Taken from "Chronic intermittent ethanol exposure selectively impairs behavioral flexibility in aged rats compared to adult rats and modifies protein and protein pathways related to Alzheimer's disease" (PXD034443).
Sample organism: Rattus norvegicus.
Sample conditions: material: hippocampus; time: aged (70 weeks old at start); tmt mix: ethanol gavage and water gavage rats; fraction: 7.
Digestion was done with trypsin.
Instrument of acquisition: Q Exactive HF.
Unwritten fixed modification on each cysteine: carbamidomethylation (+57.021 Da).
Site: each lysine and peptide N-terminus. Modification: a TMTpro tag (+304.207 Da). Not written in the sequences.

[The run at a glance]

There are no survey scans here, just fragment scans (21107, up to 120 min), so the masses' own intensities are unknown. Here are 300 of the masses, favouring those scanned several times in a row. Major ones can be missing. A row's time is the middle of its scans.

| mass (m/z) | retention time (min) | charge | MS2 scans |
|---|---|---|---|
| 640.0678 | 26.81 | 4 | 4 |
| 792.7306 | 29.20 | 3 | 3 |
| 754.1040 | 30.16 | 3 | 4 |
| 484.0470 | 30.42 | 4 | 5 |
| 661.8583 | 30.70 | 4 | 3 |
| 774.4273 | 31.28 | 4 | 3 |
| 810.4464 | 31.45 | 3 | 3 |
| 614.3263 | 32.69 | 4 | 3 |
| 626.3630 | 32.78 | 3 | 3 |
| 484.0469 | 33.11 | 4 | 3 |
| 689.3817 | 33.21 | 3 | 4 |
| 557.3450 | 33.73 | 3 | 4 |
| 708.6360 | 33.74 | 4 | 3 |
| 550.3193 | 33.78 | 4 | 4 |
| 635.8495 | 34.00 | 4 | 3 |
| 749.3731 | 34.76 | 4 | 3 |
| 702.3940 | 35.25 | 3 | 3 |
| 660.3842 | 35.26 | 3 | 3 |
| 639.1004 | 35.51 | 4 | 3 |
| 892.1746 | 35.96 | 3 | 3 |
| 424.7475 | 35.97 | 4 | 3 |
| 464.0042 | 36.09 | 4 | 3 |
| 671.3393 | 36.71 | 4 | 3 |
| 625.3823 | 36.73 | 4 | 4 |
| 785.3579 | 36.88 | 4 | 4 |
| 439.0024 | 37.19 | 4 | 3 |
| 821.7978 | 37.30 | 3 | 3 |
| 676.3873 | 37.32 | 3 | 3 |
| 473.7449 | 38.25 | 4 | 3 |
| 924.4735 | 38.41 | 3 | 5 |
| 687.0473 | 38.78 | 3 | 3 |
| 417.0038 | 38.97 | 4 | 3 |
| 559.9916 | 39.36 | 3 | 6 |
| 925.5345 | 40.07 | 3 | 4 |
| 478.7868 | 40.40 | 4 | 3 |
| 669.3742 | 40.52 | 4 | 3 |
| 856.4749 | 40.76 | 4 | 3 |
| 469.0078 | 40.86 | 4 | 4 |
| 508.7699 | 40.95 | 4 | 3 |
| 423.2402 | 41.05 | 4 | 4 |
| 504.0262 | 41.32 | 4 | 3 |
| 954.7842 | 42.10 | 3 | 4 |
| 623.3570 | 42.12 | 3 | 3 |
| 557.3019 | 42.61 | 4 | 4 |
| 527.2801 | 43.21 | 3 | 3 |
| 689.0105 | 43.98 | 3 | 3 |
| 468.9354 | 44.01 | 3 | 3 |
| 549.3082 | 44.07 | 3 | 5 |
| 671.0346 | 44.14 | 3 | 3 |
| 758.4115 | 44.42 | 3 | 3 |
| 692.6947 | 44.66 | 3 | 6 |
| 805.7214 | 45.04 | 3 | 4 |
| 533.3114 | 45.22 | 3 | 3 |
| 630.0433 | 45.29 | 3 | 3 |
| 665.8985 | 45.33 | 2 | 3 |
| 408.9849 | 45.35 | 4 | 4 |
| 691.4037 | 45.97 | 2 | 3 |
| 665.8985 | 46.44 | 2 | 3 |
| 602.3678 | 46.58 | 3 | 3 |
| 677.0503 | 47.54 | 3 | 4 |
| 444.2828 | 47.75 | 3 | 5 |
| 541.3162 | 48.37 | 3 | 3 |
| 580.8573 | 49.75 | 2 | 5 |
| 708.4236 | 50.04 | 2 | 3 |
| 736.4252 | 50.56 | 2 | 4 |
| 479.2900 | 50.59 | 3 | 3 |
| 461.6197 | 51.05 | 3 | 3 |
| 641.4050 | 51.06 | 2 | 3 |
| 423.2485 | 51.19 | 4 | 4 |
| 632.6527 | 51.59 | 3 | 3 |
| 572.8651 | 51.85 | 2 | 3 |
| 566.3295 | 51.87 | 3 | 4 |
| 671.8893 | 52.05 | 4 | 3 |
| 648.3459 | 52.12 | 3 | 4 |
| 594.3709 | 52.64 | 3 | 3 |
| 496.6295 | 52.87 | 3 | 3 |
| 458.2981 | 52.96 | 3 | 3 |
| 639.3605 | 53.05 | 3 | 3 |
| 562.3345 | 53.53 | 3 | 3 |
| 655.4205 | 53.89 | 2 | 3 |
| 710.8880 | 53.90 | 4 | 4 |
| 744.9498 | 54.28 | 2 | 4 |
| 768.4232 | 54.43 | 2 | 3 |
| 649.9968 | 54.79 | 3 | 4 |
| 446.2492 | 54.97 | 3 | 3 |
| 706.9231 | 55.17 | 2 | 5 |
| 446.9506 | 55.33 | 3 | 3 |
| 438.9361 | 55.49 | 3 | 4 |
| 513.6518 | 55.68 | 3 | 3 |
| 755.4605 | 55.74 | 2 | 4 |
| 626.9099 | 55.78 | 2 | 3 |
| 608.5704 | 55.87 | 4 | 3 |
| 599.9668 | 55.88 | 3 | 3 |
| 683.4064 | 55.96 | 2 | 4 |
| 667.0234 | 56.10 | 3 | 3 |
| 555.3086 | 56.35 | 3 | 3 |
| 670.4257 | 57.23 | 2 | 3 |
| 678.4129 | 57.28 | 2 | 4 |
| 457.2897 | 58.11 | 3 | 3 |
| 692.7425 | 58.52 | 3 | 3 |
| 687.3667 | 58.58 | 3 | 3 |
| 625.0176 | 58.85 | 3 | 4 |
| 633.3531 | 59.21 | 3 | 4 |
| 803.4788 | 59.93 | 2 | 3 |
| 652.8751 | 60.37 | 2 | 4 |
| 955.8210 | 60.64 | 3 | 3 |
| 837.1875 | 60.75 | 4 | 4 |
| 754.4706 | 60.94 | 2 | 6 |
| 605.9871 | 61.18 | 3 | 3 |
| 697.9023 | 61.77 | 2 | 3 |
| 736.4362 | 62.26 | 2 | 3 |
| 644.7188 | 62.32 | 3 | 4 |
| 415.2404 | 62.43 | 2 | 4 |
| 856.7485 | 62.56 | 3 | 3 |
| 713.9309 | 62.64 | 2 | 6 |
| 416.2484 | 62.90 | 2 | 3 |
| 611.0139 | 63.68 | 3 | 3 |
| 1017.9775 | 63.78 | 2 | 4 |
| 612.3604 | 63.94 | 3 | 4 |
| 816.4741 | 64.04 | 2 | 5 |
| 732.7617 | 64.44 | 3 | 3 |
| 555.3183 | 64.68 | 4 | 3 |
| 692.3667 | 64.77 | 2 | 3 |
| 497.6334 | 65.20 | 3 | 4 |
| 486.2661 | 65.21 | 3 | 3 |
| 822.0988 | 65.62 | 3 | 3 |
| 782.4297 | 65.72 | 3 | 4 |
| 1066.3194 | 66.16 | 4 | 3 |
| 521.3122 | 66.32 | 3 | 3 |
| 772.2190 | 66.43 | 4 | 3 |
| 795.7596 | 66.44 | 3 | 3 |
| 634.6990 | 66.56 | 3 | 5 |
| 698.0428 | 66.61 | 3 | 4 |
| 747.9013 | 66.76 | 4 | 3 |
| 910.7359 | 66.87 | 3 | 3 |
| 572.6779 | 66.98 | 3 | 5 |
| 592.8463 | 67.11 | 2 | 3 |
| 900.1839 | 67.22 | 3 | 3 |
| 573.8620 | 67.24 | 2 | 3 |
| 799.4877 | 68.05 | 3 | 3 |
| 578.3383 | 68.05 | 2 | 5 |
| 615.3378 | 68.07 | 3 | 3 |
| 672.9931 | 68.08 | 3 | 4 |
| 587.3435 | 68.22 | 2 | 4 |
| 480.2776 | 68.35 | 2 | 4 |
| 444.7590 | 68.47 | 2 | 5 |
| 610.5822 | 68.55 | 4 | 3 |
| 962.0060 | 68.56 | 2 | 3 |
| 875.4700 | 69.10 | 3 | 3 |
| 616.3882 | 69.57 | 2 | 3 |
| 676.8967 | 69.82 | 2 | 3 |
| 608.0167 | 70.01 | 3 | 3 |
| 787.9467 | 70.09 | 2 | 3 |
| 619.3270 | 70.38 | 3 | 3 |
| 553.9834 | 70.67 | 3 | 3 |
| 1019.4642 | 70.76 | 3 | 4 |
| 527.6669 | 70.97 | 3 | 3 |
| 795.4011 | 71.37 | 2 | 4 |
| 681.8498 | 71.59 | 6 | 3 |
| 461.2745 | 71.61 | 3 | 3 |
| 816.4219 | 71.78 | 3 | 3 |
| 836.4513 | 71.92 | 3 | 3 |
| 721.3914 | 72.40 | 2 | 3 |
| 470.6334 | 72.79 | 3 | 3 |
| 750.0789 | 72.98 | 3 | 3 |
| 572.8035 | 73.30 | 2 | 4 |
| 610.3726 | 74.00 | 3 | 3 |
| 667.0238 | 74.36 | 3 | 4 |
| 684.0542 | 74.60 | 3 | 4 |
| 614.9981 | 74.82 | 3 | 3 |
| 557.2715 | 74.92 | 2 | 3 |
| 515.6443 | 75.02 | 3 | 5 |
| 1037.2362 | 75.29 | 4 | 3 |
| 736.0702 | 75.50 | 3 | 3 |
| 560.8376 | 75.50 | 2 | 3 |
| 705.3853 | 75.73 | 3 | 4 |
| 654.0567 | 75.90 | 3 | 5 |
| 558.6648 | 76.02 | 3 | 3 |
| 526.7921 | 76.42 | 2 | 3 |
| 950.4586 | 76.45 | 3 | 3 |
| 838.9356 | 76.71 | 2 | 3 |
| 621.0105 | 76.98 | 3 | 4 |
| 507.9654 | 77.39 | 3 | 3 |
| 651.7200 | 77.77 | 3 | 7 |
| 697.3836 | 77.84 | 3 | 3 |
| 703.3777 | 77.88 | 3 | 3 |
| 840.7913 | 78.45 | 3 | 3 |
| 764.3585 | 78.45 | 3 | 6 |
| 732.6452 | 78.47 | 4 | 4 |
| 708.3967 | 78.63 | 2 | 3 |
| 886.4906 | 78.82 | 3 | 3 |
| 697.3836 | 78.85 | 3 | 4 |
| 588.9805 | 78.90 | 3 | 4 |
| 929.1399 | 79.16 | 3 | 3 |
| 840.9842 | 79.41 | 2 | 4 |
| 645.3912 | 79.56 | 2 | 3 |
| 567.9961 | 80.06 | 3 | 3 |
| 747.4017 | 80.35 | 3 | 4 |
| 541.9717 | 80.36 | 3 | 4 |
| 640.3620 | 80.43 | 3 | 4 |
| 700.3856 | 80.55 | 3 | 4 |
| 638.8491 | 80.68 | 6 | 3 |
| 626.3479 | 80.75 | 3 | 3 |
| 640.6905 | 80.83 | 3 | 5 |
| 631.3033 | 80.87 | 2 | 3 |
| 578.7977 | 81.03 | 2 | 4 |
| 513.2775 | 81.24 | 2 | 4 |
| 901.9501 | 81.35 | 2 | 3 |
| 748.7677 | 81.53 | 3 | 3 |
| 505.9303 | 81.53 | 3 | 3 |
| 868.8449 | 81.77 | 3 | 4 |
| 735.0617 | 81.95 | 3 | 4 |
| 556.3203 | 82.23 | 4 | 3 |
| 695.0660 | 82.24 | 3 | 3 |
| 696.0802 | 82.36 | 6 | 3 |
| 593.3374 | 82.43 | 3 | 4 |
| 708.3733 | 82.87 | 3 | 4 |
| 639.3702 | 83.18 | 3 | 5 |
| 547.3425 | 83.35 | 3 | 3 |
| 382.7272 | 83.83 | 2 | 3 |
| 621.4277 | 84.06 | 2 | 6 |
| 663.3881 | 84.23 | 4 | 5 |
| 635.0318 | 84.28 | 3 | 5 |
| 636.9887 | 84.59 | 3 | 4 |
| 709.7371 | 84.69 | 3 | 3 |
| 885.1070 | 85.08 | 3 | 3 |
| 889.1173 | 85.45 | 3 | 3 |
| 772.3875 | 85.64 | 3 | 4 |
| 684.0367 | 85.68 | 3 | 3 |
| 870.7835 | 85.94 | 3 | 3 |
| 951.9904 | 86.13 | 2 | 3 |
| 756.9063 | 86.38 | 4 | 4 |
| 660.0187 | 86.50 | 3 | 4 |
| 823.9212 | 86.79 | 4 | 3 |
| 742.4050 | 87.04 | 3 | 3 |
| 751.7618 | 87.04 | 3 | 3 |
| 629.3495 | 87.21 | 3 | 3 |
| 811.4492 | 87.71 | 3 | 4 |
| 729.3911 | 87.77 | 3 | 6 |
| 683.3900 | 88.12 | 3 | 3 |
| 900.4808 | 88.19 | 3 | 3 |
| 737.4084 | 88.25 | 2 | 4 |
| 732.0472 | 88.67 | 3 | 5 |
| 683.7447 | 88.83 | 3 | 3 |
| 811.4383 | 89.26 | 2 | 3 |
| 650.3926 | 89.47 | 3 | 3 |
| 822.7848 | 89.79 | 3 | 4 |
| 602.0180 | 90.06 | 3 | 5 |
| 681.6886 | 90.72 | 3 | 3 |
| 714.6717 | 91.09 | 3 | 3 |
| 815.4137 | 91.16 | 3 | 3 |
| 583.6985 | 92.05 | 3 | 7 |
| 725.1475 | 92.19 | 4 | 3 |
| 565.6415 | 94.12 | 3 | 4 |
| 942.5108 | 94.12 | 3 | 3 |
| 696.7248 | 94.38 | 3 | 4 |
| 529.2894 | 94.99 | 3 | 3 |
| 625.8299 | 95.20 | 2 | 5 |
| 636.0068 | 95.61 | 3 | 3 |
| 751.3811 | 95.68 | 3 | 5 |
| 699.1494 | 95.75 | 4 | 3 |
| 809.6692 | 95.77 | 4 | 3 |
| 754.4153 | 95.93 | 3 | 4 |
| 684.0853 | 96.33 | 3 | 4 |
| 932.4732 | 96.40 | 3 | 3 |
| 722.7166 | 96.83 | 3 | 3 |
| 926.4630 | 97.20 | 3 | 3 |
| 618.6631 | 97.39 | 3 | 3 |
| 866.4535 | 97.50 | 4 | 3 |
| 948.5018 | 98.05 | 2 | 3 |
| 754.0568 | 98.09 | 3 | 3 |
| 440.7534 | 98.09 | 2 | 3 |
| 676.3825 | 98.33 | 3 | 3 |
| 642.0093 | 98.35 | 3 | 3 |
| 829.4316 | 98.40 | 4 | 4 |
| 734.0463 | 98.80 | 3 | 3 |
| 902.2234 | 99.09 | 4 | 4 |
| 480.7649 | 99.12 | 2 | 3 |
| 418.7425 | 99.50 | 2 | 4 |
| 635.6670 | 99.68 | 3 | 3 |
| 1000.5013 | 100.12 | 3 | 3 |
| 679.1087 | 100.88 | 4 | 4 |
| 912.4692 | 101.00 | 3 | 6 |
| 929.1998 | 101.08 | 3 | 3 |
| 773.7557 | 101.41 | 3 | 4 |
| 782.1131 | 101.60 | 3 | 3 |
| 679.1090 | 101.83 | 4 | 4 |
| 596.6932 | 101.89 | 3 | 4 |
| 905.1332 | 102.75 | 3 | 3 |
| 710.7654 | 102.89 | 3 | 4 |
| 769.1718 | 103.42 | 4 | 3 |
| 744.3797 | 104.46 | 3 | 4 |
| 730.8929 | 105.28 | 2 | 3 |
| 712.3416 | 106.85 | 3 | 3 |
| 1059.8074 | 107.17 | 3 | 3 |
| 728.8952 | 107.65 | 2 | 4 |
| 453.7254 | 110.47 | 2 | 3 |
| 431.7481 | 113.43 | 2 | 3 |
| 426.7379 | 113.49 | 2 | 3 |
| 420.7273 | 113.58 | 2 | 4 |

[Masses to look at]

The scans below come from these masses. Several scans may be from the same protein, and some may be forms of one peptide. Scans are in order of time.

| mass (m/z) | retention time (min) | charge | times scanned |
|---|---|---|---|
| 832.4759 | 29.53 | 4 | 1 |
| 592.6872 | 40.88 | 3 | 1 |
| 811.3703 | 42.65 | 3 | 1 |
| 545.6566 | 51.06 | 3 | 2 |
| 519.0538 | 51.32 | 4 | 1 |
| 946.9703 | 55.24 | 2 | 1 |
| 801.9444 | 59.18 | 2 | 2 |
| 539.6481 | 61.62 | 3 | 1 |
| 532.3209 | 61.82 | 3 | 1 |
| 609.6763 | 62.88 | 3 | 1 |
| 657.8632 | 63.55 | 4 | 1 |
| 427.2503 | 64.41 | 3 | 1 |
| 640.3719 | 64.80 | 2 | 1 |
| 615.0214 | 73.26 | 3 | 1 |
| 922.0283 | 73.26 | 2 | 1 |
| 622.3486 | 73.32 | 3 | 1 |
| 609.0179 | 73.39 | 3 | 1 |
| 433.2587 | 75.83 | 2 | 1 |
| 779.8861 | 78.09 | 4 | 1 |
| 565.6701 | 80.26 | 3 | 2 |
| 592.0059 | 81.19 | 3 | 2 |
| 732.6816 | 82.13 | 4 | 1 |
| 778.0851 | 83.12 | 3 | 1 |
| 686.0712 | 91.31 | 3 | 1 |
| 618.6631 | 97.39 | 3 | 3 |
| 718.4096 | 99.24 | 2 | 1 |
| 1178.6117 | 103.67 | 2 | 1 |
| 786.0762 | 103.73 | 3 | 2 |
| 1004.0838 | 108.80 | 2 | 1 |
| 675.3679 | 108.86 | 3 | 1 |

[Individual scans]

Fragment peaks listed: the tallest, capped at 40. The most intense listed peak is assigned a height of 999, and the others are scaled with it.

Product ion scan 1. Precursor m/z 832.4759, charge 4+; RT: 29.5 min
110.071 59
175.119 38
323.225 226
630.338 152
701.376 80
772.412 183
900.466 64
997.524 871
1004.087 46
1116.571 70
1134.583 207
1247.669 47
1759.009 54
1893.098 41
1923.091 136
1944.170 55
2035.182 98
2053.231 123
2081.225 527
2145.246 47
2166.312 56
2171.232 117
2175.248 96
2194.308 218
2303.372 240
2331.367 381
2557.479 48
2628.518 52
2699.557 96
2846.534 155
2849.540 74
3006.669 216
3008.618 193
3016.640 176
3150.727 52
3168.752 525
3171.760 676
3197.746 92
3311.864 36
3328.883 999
Top candidate: unknown

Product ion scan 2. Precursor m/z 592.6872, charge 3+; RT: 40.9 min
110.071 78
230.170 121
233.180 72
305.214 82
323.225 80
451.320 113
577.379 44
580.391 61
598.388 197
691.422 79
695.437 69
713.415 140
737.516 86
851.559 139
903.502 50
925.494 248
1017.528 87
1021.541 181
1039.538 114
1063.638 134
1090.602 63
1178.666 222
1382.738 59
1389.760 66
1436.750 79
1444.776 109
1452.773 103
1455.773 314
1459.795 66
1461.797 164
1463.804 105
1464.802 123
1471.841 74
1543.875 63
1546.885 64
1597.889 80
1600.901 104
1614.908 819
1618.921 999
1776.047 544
Top candidate: KNPDDFK
Reliability: confident, 99%
Source protein: AP-2 complex subunit alpha (Ap2a1, A0A8I6A4J2)
Peaks accounted for:
451.320 → y1+
598.388 → y2+
713.415 → y3+
925.494 → y5+
1039.538 → y6+
737.516 → b1+
851.559 → b2+
1063.638 → b4+
1178.666 → b5+
1776.047 → precursor+
305.214 → cleaved tag

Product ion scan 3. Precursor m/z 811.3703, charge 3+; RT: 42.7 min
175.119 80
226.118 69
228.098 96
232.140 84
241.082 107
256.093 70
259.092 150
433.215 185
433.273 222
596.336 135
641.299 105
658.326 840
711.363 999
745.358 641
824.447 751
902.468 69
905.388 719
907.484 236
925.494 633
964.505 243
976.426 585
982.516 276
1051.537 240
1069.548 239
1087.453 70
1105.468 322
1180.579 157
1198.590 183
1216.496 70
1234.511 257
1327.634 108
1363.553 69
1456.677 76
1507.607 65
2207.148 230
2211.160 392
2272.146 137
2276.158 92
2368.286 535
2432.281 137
Top candidate: QYDLTGSEEEACSPQSNGR
Reliability: confident, 99%
Source protein: DnaJ homolog subfamily B member 14 (Dnajb14, A6HW09)
Peaks accounted for:
175.119 → y1+
232.140 → y2+
433.215 → y4+
658.326 → y6+
745.358 → y7+
905.388 → y8+
976.426 → y9+
1105.468 → y10+
1234.511 → y11+
1363.553 → y12+
1507.607 → y14+
433.273 → b1+
596.336 → b2+
711.363 → b3+
824.447 → b4+
925.494 → b5+
982.516 → b6+
1069.548 → b7+
1198.590 → b8+
1327.634 → b9+
1456.677 → b10+
641.299 → y6-NH3+
1087.453 → y10-H2O+
1216.496 → y11-H2O+
907.484 → b5-H2O+
964.505 → b6-H2O+
1051.537 → b7-H2O+
1180.579 → b8-H2O+
226.118 → int PQ
241.082 → int EE-H2O
259.092 → int EE

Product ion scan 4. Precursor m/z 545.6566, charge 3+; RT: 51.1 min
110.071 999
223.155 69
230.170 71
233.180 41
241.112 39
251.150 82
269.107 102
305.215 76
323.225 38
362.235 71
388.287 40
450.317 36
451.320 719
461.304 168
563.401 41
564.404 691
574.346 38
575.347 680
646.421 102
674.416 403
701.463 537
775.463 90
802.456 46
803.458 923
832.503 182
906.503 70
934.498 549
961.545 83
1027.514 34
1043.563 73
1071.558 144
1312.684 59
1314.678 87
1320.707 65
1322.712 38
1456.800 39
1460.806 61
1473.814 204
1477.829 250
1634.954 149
Top candidate: GVNVEMHLK
Reliability: confident, 99%
Source protein: Gap junction alpha-1 protein (Gja1, P08050)
Peaks accounted for:
451.320 → y1+
564.404 → y2+
701.463 → y3+
832.503 → y4+
961.545 → y5+
362.235 → b1+
461.304 → b2+
575.347 → b3+
674.416 → b4+
803.458 → b5+
934.498 → b6+
1071.558 → b7+
646.421 → a4+
775.463 → a5+
906.503 → a6+
1043.563 → a7+
1634.954 → precursor+
223.155 → int HL-CO
241.112 → int MH-CO
251.150 → int HL
269.107 → int MH
110.071 → imm. H
305.215 → cleaved tag

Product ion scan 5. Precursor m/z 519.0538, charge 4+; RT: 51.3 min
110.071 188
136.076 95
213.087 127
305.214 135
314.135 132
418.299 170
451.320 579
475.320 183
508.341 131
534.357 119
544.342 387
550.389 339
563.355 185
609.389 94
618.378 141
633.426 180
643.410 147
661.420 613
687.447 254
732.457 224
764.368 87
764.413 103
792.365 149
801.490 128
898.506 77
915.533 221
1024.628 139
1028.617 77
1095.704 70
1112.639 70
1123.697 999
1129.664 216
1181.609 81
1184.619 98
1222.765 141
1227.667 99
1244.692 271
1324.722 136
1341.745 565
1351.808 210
Top candidate: IGSVAPDTINNHVK
Reliability: confident, 99%
Source protein: Nuclear receptor-binding protein (Nrbp1, A0A8I6GAD6)
Peaks accounted for:
451.320 → y1+
550.389 → y2+
687.447 → y3+
801.490 → y4+
915.533 → y5+
1028.617 → y6+
1129.664 → y7+
1244.692 → y8+
1341.745 → y9+
418.299 → b1+
475.320 → b2+
661.420 → b4+
732.457 → b5+
898.506 → y5-NH3+
1112.639 → y7-NH3+
1227.667 → y8-NH3+
1324.722 → y9-NH3+
544.342 → b3-H2O+
643.410 → b4-H2O+
534.357 → a3+
633.426 → a4+
213.087 → int PD
314.135 → int PDT
110.071 → imm. H
305.214 → cleaved tag

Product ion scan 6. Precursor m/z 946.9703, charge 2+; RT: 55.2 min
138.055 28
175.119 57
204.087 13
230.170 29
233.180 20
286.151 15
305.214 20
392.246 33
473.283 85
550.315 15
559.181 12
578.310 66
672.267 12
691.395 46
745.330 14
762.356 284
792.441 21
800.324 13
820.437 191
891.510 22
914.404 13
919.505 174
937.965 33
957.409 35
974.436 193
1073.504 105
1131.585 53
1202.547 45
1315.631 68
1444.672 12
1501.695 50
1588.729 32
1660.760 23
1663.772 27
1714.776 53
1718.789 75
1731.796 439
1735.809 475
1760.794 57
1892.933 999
Top candidate: SGELEVPDCEGLQR
Reliability: confident, 99%
Source protein: Protein spinster homolog 1 (Spns1, Q2YDU8)
Peaks accounted for:
175.119 → y1+
473.283 → y4+
762.356 → y6+
974.436 → y8+
1073.504 → y9+
1202.547 → y10+
1315.631 → y11+
1444.672 → y12+
1501.695 → y13+
392.246 → b1+
578.310 → b3+
691.395 → b4+
820.437 → b5+
919.505 → b6+
1131.585 → b8+
286.151 → y2-NH3+
745.330 → y6-NH3+
957.409 → y8-NH3+
550.315 → a3+
792.441 → a5+
891.510 → a6+
937.965 → precursor-H2O++
1892.933 → precursor+
559.181 → int PDCEG
672.267 → int PDCEGL
305.214 → cleaved tag

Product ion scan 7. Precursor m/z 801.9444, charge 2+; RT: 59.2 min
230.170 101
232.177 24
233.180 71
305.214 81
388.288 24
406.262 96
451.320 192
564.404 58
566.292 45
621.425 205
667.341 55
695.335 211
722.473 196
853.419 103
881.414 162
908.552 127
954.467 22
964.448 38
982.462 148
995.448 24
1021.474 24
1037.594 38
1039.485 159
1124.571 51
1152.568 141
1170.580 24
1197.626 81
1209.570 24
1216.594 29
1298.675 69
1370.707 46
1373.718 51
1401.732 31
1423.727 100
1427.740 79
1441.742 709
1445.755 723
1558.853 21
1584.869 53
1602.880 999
Top candidate: TCEWTGLK
Reliability: confident, 99%
Source protein: WD repeat-containing protein 82 (Wdr82, M0R565)
Peaks accounted for:
451.320 → y1+
564.404 → y2+
621.425 → y3+
722.473 → y4+
908.552 → y5+
1037.594 → y6+
1197.626 → y7+
406.262 → b1+
566.292 → b2+
695.335 → b3+
881.414 → b4+
982.462 → b5+
1039.485 → b6+
1152.568 → b7+
964.448 → b5-H2O+
1021.474 → b6-H2O+
667.341 → a3+
853.419 → a4+
954.467 → a5+
1124.571 → a7+
1602.880 → precursor+
305.214 → cleaved tag

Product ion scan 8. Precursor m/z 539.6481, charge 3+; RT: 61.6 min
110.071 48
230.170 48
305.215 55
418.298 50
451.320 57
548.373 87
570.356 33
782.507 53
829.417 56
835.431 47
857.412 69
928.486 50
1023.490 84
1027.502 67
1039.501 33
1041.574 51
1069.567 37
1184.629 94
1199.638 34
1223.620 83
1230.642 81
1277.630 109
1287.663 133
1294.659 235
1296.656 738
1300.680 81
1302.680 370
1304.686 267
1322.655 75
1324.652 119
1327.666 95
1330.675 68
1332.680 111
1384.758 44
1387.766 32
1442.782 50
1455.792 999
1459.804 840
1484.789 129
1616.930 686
Top candidate: ICQEVLPK with a sodium ion in place of a proton (+21.982 Da); the site is not settled
Reliability: possible, 40%
Not ruled out: another sequence or form (possible, 60%)
Source protein: Glioblastoma amplified sequence (Nipsnap2, Q5RK08), if the peptide is right
Peaks accounted for:
451.320 → y1+
548.373 → y2+
1199.638 → y7+
418.298 → b1+
857.412 → b4+
1069.567 → b6+
829.417 → a4+
1041.574 → a6+
1616.930 → precursor+
305.215 → cleaved tag

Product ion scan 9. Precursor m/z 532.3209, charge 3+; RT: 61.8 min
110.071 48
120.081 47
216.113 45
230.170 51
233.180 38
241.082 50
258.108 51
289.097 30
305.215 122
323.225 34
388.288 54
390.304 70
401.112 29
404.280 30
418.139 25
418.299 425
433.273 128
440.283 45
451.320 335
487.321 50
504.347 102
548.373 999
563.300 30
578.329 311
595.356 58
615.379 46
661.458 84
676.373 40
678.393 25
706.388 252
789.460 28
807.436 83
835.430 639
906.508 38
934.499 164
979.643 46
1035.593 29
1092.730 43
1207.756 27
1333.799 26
Top candidate: ICQEVLPK
Reliability: confident, 99%
Source protein: Glioblastoma amplified sequence (Nipsnap2, Q5RK08)
Peaks accounted for:
451.320 → y1+
548.373 → y2+
661.458 → y3+
418.299 → b1+
578.329 → b2+
706.388 → b3+
835.430 → b4+
934.499 → b5+
390.304 → a1+
678.393 → a3+
807.436 → a4+
906.508 → a5+
258.108 → int QE
289.097 → int CQ
418.139 → int CQE
305.215 → cleaved tag

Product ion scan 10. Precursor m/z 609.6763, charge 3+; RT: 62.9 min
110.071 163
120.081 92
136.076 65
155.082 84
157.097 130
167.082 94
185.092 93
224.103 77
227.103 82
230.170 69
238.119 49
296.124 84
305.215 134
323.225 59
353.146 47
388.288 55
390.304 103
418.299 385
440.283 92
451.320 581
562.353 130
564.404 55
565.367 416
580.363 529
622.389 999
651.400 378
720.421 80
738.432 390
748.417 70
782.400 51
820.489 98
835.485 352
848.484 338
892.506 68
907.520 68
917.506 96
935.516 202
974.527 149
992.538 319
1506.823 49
Top candidate: LFGPESGPSAEK
Reliability: confident, 99%
Source protein: FUN14 domain-containing protein 2 (Fundc2, D3ZAQ0)
Peaks accounted for:
451.320 → y1+
580.363 → y2+
651.400 → y3+
738.432 → y4+
835.485 → y5+
892.506 → y6+
418.299 → b1+
565.367 → b2+
622.389 → b3+
848.484 → b5+
935.516 → b6+
992.538 → b7+
562.353 → y2-H2O+
720.421 → y4-H2O+
917.506 → b6-H2O+
974.527 → b7-H2O+
390.304 → a1+
820.489 → a5+
907.520 → a6+
155.082 → int GP
157.097 → int PS-CO
167.082 → int PS-H2O
185.092 → int PS
227.103 → int PE
120.081 → imm. F
305.215 → cleaved tag

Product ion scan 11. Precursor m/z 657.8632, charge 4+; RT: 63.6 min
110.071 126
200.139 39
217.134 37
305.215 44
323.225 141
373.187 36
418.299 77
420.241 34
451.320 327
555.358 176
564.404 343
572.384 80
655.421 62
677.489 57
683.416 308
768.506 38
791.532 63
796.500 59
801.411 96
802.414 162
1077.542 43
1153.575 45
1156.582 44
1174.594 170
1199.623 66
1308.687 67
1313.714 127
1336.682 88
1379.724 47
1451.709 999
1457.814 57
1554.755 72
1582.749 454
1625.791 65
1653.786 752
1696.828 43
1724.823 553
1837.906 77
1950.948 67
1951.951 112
Top candidate: no peptide assigned

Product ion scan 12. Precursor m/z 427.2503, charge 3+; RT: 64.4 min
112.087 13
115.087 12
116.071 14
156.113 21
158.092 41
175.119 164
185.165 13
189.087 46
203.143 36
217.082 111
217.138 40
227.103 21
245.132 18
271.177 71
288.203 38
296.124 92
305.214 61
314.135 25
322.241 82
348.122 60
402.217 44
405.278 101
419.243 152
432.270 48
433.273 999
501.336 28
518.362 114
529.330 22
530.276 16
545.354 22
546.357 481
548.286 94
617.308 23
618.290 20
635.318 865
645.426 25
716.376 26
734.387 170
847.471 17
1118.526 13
Top candidate: QIVSEMLR
Reliability: confident, 99%
Source protein: AP-2 complex subunit alpha (Ap2a1, A0A8I6A4J2)
Peaks accounted for:
175.119 → y1+
288.203 → y2+
419.243 → y3+
548.286 → y4+
635.318 → y5+
734.387 → y6+
847.471 → y7+
433.273 → b1+
546.357 → b2+
645.426 → b3+
158.092 → y1-NH3+
271.177 → y2-NH3+
402.217 → y3-NH3+
530.276 → y4-H2O+
617.308 → y5-H2O+
618.290 → y5-NH3+
716.376 → y6-H2O+
529.330 → b2-NH3+
405.278 → a1+
518.362 → a2+
189.087 → int SE-CO
217.082 → int SE
217.138 → int ML-CO
245.132 → int ML
348.122 → int SEM
112.087 → imm. R-NH3
305.214 → cleaved tag

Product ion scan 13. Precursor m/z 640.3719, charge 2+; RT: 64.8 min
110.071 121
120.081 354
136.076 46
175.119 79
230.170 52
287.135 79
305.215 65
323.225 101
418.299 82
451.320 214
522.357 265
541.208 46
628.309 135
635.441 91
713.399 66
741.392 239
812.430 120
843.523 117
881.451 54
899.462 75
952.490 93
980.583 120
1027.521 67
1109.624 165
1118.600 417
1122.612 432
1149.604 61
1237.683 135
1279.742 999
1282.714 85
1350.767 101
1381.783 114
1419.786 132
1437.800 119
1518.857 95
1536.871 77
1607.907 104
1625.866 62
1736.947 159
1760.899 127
Top candidate: QIVSEMLR
Reliability: possible, 60%
Not ruled out: another sequence or form (possible, 40%)
Source protein: AP-2 complex subunit alpha (Ap2a1, A0A8I6A4J2), if the peptide is right
Peaks accounted for:
175.119 → y1+
1279.742 → precursor+
305.215 → cleaved tag

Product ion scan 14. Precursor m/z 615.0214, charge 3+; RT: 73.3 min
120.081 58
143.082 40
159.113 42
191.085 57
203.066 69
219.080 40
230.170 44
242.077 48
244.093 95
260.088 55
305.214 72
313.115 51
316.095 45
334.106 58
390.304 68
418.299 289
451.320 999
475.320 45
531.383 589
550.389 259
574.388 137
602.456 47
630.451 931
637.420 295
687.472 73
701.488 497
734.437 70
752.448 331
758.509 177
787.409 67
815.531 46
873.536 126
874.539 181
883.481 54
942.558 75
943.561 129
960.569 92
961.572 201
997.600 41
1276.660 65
Top candidate: ILVAGDSMDSVK
Reliability: confident, 99%
Source protein: AP-2 complex subunit alpha (Ap2a1, A0A8I6A4J2)
Peaks accounted for:
451.320 → y1+
550.389 → y2+
637.420 → y3+
752.448 → y4+
883.481 → y5+
418.299 → b1+
531.383 → b2+
630.451 → b3+
701.488 → b4+
758.509 → b5+
873.536 → b6+
960.569 → b7+
734.437 → y4-H2O+
942.558 → b7-H2O+
390.304 → a1+
602.456 → a3+
191.085 → int SM-CO
203.066 → int DS
219.080 → int SM
242.077 → int GDS-H2O
244.093 → int AGD
260.088 → int GDS
316.095 → int DSM-H2O
334.106 → int DSM
305.214 → cleaved tag

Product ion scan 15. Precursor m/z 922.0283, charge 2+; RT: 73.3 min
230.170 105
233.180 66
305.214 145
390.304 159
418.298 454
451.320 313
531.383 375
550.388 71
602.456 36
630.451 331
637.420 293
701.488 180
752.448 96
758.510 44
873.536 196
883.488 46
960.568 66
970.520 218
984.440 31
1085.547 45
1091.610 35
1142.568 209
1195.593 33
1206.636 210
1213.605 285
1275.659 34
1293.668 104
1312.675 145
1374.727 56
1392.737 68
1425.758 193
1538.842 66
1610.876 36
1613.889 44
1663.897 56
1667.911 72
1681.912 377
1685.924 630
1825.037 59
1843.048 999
Same neutral mass as scan 14, in a different charge state and at about the same time. Shared peaks include that scan's b5+, b6+, b7+, y1+, y2+, y3+, y4+ and y5+.
Top candidate: ILVAGDSMDSVK
Reliability: confident, 99%
Source protein: AP-2 complex subunit alpha (Ap2a1, A0A8I6A4J2)
Peaks accounted for:
451.320 → y1+
550.388 → y2+
637.420 → y3+
752.448 → y4+
883.488 → y5+
970.520 → y6+
1085.547 → y7+
1142.568 → y8+
1213.605 → y9+
1312.675 → y10+
1425.758 → y11+
418.298 → b1+
531.383 → b2+
630.451 → b3+
701.488 → b4+
758.510 → b5+
873.536 → b6+
960.568 → b7+
1091.610 → b8+
1206.636 → b9+
1293.668 → b10+
1392.737 → b11+
1195.593 → y9-H2O+
1275.659 → b10-H2O+
1374.727 → b11-H2O+
390.304 → a1+
602.456 → a3+
1843.048 → precursor+
305.214 → cleaved tag

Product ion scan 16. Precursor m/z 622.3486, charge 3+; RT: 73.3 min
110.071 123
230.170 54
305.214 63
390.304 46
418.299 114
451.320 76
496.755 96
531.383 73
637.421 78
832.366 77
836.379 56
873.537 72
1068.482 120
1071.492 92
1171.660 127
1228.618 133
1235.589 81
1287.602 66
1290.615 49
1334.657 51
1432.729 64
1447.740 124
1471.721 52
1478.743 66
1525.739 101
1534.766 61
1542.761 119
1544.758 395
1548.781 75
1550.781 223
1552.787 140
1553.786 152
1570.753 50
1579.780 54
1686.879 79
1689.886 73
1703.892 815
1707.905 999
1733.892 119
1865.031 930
Top candidate: unknown

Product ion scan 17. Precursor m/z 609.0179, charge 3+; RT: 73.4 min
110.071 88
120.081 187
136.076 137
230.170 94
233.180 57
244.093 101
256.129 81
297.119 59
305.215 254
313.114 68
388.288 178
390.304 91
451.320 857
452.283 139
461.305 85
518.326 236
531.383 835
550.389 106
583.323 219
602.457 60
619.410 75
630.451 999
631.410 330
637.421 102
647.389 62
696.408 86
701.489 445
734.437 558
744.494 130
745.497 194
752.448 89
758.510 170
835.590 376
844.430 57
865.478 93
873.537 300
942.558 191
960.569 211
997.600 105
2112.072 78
Compared with scan 15, this peptide measures about 18.01 Da lighter. The peaks in common include that scan's b3+, b4+, b5+, b6+, b7+, y1+, y2+ and y3+. Moved by the same mass: that scan's y4+ to 734.437, y5+ to 865.478.
Top candidate: ILVAGDSMD[Dehydrated]SVK
Reliability: likely, 80%
Not ruled out: ILVAGDSMDS[Dehydrated]VK (unlikely, 10%)
These differ only in where the modification sits.
Source protein: AP-2 complex subunit alpha (Ap2a1, A0A8I6A4J2)
Peaks accounted for, taking the likeliest candidate:
451.320 → y1+
550.389 → y2+
637.421 → y3+
734.437 → y4+
865.478 → y5+
531.383 → b2+
630.451 → b3+
701.489 → b4+
758.510 → b5+
873.537 → b6+
960.569 → b7+
619.410 → y3-H2O+
942.558 → b7-H2O+
390.304 → a1+
602.457 → a3+
244.093 → int AGD
305.215 → cleaved tag

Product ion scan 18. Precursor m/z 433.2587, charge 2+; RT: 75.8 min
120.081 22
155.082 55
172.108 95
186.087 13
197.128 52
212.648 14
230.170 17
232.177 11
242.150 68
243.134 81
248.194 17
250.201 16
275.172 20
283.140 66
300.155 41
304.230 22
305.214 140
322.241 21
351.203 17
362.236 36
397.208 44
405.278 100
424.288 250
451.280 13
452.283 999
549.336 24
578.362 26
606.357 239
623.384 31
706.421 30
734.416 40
Top candidate: no peptide assigned

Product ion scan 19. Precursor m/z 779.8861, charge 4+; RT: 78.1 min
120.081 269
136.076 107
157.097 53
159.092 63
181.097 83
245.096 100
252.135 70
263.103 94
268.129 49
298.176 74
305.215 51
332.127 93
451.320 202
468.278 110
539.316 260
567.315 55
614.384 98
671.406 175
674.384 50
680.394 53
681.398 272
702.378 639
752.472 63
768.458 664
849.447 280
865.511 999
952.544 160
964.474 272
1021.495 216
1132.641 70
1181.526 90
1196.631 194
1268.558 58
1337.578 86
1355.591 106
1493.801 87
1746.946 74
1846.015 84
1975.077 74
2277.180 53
Top candidate: YAYFNGCSSPTAPLSPM[Oxidation]SPPGYK
Reliability: confident, 99%
Source protein: Gap junction alpha-1 protein (Gja1, P08050)
Peaks accounted for:
451.320 → y1+
614.384 → y2+
671.406 → y3+
768.458 → y4+
865.511 → y5+
952.544 → y6+
1196.631 → y8+
1493.801 → y11+
468.278 → b1+
539.316 → b2+
702.378 → b3+
849.447 → b4+
1337.578 → b9-NH3+
674.384 → a3+
245.096 → int PM[Oxidation]
252.135 → int PPG
298.176 → int PLS
332.127 → int SPM[Oxidation]
567.315 → int PTAPLS
120.081 → imm. F
136.076 → imm. Y
305.215 → cleaved tag

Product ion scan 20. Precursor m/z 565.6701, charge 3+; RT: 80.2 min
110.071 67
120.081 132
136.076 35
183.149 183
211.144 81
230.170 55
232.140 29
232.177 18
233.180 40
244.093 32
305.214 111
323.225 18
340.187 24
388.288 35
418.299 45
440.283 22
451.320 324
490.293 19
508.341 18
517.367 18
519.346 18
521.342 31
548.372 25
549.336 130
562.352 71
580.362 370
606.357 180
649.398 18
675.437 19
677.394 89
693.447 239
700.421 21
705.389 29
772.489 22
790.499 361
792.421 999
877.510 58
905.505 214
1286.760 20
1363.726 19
Top candidate: PFGADLPLEK
Reliability: confident, 99%
Source protein: Peroxisomal acyl-coenzyme A oxidase 3 (Acox3, Q63448)
Peaks accounted for:
451.320 → y1+
580.362 → y2+
693.447 → y3+
790.499 → y4+
549.336 → b2+
606.357 → b3+
677.394 → b4+
792.421 → b5+
905.505 → b6+
562.352 → y2-H2O+
675.437 → y3-H2O+
772.489 → y4-H2O+
521.342 → a2+
649.398 → a4+
877.510 → a6+
183.149 → int LP-CO
211.144 → int LP
244.093 → int GAD
340.187 → int PLE
120.081 → imm. F
305.214 → cleaved tag

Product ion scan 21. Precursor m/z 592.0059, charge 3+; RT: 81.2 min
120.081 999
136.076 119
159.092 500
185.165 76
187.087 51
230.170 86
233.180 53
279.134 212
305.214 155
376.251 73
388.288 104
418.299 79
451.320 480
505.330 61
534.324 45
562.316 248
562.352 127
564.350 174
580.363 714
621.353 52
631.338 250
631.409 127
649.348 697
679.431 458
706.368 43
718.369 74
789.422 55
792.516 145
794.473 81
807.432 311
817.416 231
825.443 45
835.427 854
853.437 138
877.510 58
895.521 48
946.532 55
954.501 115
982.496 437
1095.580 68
Top candidate: AGESWFLVEK
Reliability: confident, 99%
Source protein: ubiquitinyl hydrolase 1 (Usp11, A0A8L2QN44)
Peaks accounted for:
451.320 → y1+
580.363 → y2+
679.431 → y3+
792.516 → y4+
376.251 → b1+
562.316 → b3+
649.348 → b4+
835.427 → b5+
982.496 → b6+
1095.580 → b7+
562.352 → y2-H2O+
631.338 → b4-H2O+
817.416 → b5-H2O+
534.324 → a3+
621.353 → a4+
807.432 → a5+
954.501 → a6+
120.081 → imm. F
159.092 → imm. W
305.214 → cleaved tag

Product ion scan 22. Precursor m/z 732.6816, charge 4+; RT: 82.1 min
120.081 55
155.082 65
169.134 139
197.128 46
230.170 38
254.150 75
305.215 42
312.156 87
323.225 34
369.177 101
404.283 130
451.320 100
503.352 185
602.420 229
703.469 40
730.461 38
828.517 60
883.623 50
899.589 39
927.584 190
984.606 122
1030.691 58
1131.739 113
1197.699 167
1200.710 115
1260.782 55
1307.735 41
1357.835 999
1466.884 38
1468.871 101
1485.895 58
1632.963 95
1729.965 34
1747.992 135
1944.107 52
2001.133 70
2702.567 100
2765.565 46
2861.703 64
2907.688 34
Top candidate: VVVEPVGPVDFQPETFKK
Reliability: confident, 99%
Source protein: Large ribosomal subunit protein mL37 (Mrpl37, Q6AXT0)
Peaks accounted for:
451.320 → y1+
883.623 → y2+
1030.691 → y3+
1131.739 → y4+
1260.782 → y5+
1357.835 → y6+
1485.895 → y7+
1632.963 → y8+
1747.992 → y9+
1944.107 → y11+
2001.133 → y12+
404.283 → b1+
503.352 → b2+
602.420 → b3+
828.517 → b5+
927.584 → b6+
984.606 → b7+
1468.871 → y7-NH3+
1729.965 → y9-H2O+
899.589 → a6+
155.082 → int GP
169.134 → int PV-CO
197.128 → int PV
254.150 → int PVG
312.156 → int PVD
369.177 → int GPVD
120.081 → imm. F
305.215 → cleaved tag

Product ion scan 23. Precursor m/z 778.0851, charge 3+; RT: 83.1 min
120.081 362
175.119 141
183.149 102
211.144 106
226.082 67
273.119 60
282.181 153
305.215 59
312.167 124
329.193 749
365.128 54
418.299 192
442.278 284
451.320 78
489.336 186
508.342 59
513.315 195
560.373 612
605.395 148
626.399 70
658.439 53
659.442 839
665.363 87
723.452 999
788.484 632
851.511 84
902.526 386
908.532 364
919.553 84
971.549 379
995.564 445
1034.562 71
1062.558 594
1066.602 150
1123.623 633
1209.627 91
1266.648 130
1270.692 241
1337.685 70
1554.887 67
Top candidate: IAAVENCFGASGQPLALPGR
Reliability: confident, 99%
Source protein: Pleckstrin homology domain-containing family F member 1 (Plekhf1, Q68FU1)
Peaks accounted for:
175.119 → y1+
329.193 → y3+
442.278 → y4+
513.315 → y5+
626.399 → y6+
723.452 → y7+
851.511 → y8+
908.532 → y9+
995.564 → y10+
1066.602 → y11+
1123.623 → y12+
1270.692 → y13+
418.299 → b1+
489.336 → b2+
560.373 → b3+
659.442 → b4+
788.484 → b5+
902.526 → b6+
1062.558 → b7+
1209.627 → b8+
1266.648 → b9+
1337.685 → b10+
312.167 → y3-NH3+
1034.562 → a7+
183.149 → int PL-CO
211.144 → int PL
273.119 → int SGQ
282.181 → int PLA
365.128 → int CFG
120.081 → imm. F
305.215 → cleaved tag

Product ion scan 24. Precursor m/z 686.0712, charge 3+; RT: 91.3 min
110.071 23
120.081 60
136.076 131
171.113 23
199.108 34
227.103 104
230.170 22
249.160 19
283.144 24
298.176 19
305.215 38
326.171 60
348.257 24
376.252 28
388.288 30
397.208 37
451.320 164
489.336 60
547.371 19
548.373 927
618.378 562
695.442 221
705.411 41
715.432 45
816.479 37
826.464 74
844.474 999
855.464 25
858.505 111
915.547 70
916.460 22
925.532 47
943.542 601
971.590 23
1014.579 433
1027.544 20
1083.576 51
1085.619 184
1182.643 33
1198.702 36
Top candidate: ALEPEVAALYFPK
Reliability: confident, 99%
Source protein: phosphatidate phosphatase (Lpin2, A0A0G2JY62)
Peaks accounted for:
451.320 → y1+
548.373 → y2+
695.442 → y3+
858.505 → y4+
971.590 → y5+
376.252 → b1+
489.336 → b2+
618.378 → b3+
715.432 → b4+
844.474 → b5+
943.542 → b6+
1014.579 → b7+
1085.619 → b8+
1198.702 → b9+
826.464 → b5-H2O+
925.532 → b6-H2O+
348.257 → a1+
816.479 → a5+
915.547 → a6+
171.113 → int VA
199.108 → int EP-CO
227.103 → int EP
326.171 → int PEV
397.208 → int PEVA
120.081 → imm. F
136.076 → imm. Y
305.215 → cleaved tag

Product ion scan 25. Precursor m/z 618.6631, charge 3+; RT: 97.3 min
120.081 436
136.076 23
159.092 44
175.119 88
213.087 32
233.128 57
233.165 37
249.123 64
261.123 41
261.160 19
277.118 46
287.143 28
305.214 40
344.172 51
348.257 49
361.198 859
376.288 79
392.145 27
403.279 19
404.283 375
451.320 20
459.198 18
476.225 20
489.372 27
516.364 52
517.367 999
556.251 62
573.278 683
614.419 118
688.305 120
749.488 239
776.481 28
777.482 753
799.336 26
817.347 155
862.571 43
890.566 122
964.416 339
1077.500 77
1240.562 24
Top candidate: VLPYIFEDPDWR
Reliability: confident, 99%
Source protein: HID1 domain containing (Hid1, D4A0C3)
Peaks accounted for:
175.119 → y1+
361.198 → y2+
476.225 → y3+
573.278 → y4+
287.143 → y4++
688.305 → y5+
817.347 → y6+
964.416 → y7+
1077.500 → y8+
1240.562 → y9+
404.283 → b1+
517.367 → b2+
614.419 → b3+
777.482 → b4+
890.566 → b5+
344.172 → y2-NH3+
459.198 → y3-NH3+
556.251 → y4-NH3+
799.336 → y6-H2O+
376.288 → a1+
489.372 → a2+
749.488 → a4+
862.571 → a5+
213.087 → int DP
233.128 → int PY-CO
233.165 → int IF-CO
249.123 → int FE-CO
261.123 → int PY
261.160 → int IF
277.118 → int FE
392.145 → int FED
120.081 → imm. F
136.076 → imm. Y
159.092 → imm. W
305.214 → cleaved tag

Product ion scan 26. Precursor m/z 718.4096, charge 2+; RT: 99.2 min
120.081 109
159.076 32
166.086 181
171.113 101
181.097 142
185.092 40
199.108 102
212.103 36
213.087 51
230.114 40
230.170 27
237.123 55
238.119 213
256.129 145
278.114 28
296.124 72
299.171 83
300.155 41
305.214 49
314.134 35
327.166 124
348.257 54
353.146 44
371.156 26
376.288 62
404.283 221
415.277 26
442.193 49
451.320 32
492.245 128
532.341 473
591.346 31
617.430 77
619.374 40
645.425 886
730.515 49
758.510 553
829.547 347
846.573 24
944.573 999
Top candidate: VQLLADPTGAF
Reliability: confident, 99%
Source protein: Peroxiredoxin-5 (Prdx5, A0A0G2JSS8)
Peaks accounted for:
166.086 → y1+
237.123 → y2+
492.245 → y5+
404.283 → b1+
532.341 → b2+
645.425 → b3+
758.510 → b4+
829.547 → b5+
944.573 → b6+
376.288 → a1+
617.430 → a3+
730.515 → a4+
159.076 → int TG
171.113 → int PT-CO
181.097 → int PT-H2O
185.092 → int DP-CO
199.108 → int PT
212.103 → int TGA-H2O
213.087 → int DP
230.114 → int TGA
238.119 → int PTG-H2O
256.129 → int PTG
296.124 → int DPT-H2O
300.155 → int LAD
314.134 → int DPT
327.166 → int PTGA
371.156 → int DPTG
120.081 → imm. F
305.214 → cleaved tag

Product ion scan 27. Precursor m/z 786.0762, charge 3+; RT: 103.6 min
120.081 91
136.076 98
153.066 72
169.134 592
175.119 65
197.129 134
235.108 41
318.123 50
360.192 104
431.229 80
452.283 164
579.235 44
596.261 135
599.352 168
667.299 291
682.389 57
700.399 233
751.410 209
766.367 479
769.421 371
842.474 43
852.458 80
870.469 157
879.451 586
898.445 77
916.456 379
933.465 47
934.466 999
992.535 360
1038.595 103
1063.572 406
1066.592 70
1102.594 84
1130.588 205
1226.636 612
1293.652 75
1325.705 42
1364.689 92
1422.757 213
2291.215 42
Top candidate: FFTSM[Oxidation]PVYAIIVANFCR
Reliability: confident, 99%
Source protein: Vesicular glutamate transporter 1 (Slc17a7, Q62634) (or a close relative)
Peaks accounted for:
175.119 → y1+
596.261 → y4+
667.299 → y5+
766.367 → y6+
879.451 → y7+
992.535 → y8+
1063.572 → y9+
1226.636 → y10+
1325.705 → y11+
1422.757 → y12+
452.283 → b1+
599.352 → b2+
700.399 → b3+
934.466 → b5+
1130.588 → b7+
1293.652 → b8+
1364.689 → b9+
318.123 → y2-NH3+
579.235 → y4-NH3+
682.389 → b3-H2O+
769.421 → b4-H2O+
870.469 → b5-CH4SO+
916.456 → b5-H2O+
1066.592 → b7-CH4SO+
1102.594 → a7+
169.134 → int PV-CO
197.129 → int PV
235.108 → int YA
360.192 → int PVY
431.229 → int PVYA
120.081 → imm. F
136.076 → imm. Y

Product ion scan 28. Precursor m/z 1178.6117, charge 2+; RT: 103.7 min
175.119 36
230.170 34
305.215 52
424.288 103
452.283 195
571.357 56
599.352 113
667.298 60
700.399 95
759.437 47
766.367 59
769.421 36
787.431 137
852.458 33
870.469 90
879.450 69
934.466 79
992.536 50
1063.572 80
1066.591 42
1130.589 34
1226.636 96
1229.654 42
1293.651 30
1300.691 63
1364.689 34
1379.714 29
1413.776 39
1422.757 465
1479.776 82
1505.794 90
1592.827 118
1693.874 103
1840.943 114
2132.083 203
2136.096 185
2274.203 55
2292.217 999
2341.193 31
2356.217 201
The same neutral mass as scan 27, in a different charge state and at about the same time. Shared peaks include that scan's y1+, y5+, y6+, y7+, y8+, y9+, y10+ and y12+.
Top candidate: FFTSM[Oxidation]PVYAIIVANFCR
Reliability: confident, 99%
Source protein: Vesicular glutamate transporter 1 (Slc17a7, Q62634) (or a close relative)
Peaks accounted for:
175.119 → y1+
667.298 → y5+
766.367 → y6+
879.450 → y7+
992.536 → y8+
1063.572 → y9+
1226.636 → y10+
1422.757 → y12+
452.283 → b1+
599.352 → b2+
700.399 → b3+
787.431 → b4+
934.466 → b5+
1130.589 → b7+
1293.651 → b8+
1364.689 → b9+
1505.794 → y13-CH4SO+
1592.827 → y14-CH4SO+
1693.874 → y15-CH4SO+
1840.943 → y16-CH4SO+
769.421 → b4-H2O+
870.469 → b5-CH4SO+
1066.591 → b7-CH4SO+
1229.654 → b8-CH4SO+
1300.691 → b9-CH4SO+
1413.776 → b10-CH4SO+
424.288 → a1+
571.357 → a2+
759.437 → a4+
2356.217 → precursor+
305.215 → cleaved tag

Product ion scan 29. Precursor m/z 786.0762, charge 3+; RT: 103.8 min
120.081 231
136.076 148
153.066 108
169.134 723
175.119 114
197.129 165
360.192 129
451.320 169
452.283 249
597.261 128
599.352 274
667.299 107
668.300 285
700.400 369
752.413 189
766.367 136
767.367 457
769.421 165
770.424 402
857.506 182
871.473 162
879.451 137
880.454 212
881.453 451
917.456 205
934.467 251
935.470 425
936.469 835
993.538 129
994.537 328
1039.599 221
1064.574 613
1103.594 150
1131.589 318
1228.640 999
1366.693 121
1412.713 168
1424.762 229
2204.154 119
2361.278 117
Same precursor as scan 27 and at about the same time. Recurring here: scan 27's b1+, b2+, b3+, b5+, y1+, y5+, y6+ and y7+.
Top candidate: FFTSM[Oxidation]PVYAIIVANFCR
Reliability: confident, 99%
Source protein: Vesicular glutamate transporter 1 (Slc17a7, Q62634) (or a close relative)
Peaks accounted for:
175.119 → y1+
667.299 → y5+
766.367 → y6+
879.451 → y7+
452.283 → b1+
599.352 → b2+
700.400 → b3+
934.467 → b5+
769.421 → b4-H2O+
120.081 → imm. F
136.076 → imm. Y

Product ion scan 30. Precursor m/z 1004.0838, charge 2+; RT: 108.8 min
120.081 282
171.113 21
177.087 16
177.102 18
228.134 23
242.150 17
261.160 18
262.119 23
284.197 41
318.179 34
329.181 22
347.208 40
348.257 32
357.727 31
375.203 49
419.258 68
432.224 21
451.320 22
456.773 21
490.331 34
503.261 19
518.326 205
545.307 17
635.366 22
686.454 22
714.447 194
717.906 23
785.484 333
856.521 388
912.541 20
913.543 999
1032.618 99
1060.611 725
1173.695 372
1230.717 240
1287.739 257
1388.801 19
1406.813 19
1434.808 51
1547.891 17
Top candidate: NVPVAAGFLGGFLLGLAS
Reliability: confident, 99%
Source protein: FUN14 domain-containing protein 2 (Fundc2, D3ZAQ0)
Peaks accounted for:
177.087 → y2+
419.258 → b1+
518.326 → b2+
714.447 → b4+
785.484 → b5+
856.521 → b6+
913.543 → b7+
1060.611 → b8+
1173.695 → b9+
1230.717 → b10+
1287.739 → b11+
1434.808 → b12+
1547.891 → b13+
329.181 → y4-H2O+
490.331 → a2+
686.454 → a4+
1032.618 → a8+
1406.813 → a12+
171.113 → int VA
228.134 → int LGG
242.150 → int VAA
261.160 → int FL
262.119 → int GGF
284.197 → int LLG
318.179 → int GFL
375.203 → int GFLG
120.081 → imm. F

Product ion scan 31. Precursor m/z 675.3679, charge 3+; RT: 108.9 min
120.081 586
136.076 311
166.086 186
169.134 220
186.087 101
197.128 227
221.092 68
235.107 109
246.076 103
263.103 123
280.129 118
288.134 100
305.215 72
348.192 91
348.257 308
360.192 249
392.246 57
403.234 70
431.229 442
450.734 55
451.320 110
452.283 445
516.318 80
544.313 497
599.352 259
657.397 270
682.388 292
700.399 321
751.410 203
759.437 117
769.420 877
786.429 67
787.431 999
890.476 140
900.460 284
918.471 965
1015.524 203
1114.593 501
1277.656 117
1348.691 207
Against scan 27, the neutral mass is about 332.12 Da lighter. Shared peaks include scan 27's b1+, b2+ and b3+.
Top candidate: FFTSMPVYAIIVANF
Reliability: confident, 99%
Source protein: Vesicular glutamate transporter 1 (Slc17a7, Q62634) (or a close relative)
Peaks accounted for:
166.086 → y1+
280.129 → y2+
452.283 → b1+
599.352 → b2+
700.399 → b3+
787.431 → b4+
918.471 → b5+
1015.524 → b6+
1114.593 → b7+
1277.656 → b8+
1348.691 → b9+
263.103 → y2-NH3+
682.388 → b3-H2O+
769.420 → b4-H2O+
900.460 → b5-H2O+
759.437 → a4+
890.476 → a5+
169.134 → int PV-CO
186.087 → int AN
197.128 → int PV
235.107 → int YA
348.192 → int YAI
360.192 → int PVY
431.229 → int PVYA
544.313 → int PVYAI
657.397 → int PVYAII
120.081 → imm. F
136.076 → imm. Y
305.215 → cleaved tag

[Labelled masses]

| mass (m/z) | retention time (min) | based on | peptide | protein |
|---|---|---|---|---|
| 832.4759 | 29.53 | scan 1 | unknown | - |
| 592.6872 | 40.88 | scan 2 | KNPDDFK | Ap2a1 |
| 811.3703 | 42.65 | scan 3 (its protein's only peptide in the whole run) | QYDLTGSEEEACSPQSNGR | Dnajb14 (rests on one peptide) |
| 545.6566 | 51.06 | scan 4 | GVNVEMHLK | Gja1 |
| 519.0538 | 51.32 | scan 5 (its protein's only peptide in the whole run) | IGSVAPDTINNHVK | Nrbp1 (rests on one peptide) |
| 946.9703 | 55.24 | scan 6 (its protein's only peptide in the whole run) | SGELEVPDCEGLQR | Spns1 (rests on one peptide) |
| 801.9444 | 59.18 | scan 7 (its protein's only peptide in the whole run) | TCEWTGLK | Wdr82 (rests on one peptide) |
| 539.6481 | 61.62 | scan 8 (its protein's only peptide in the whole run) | ICQEVLPK + a sodium ion in place of a proton (+21.982 Da) (site open) (only a guess) | Nipsnap2, if the peptide is right (rests on one peptide) |
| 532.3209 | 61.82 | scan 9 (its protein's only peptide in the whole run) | ICQEVLPK | Nipsnap2 (rests on one peptide) |
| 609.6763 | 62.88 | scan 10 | LFGPESGPSAEK | Fundc2 |
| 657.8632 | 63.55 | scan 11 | unknown | - |
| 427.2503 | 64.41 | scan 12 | QIVSEMLR | Ap2a1 |
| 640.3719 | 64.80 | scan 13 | QIVSEMLR (uncertain) | Ap2a1, if the peptide is right |
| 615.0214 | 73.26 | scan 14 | ILVAGDSMDSVK | Ap2a1 |
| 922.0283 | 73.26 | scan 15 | ILVAGDSMDSVK | Ap2a1 |
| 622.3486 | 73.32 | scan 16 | unknown | - |
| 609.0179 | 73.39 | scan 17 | ILVAGDSMD[Dehydrated]SVK (site uncertain) | Ap2a1 |
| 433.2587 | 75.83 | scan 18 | unknown | - |
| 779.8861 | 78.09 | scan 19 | YAYFNGCSSPTAPLSPM[Oxidation]SPPGYK | Gja1 |
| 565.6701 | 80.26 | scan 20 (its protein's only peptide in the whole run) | PFGADLPLEK | Acox3 (rests on one peptide) |
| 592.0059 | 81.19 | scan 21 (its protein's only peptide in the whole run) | AGESWFLVEK | Usp11 (rests on one peptide) |
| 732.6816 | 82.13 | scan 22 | VVVEPVGPVDFQPETFKK | Mrpl37 |
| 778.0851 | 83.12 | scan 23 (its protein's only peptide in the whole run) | IAAVENCFGASGQPLALPGR | Plekhf1 (rests on one peptide) |
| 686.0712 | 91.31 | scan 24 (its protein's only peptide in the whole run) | ALEPEVAALYFPK | Lpin2 (rests on one peptide) |
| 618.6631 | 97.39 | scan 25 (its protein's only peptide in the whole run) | VLPYIFEDPDWR | Hid1 (rests on one peptide) |
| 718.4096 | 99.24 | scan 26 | VQLLADPTGAF | Prdx5 |
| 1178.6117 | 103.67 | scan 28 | FFTSM[Oxidation]PVYAIIVANFCR | Slc17a7 (or a close relative) |
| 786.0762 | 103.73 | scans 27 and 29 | FFTSM[Oxidation]PVYAIIVANFCR | Slc17a7 (or a close relative) |
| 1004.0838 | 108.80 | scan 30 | NVPVAAGFLGGFLLGLAS | Fundc2 |
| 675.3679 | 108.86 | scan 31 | FFTSMPVYAIIVANF | Slc17a7 (or a close relative) |

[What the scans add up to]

- Scans 2, 12, 14, 15 and 17: 3 peptides of AP-2 complex subunit alpha (Ap2a1, A0A8I6A4J2). These scans cover residues 189-200, 252-258 and 439-446 of its 1017 residues. Scan 13 may belong here too.
- Scans 4 and 19: 2 peptides of Gap junction alpha-1 protein (Gja1, P08050). These scans cover residues 120-128 and 265-287 of its 382 residues.
- Scans 10 and 30: 2 peptides of FUN14 domain-containing protein 2 (Fundc2, D3ZAQ0). These scans cover residues 126-137 and 229-246 of its 246 residues.
- Scans 27, 28, 29 and 31: 2 peptides of Vesicular glutamate transporter 1 (Slc17a7, Q62634). These scans cover residues 298-314 of its 560 residues. Each could also come from a close relative.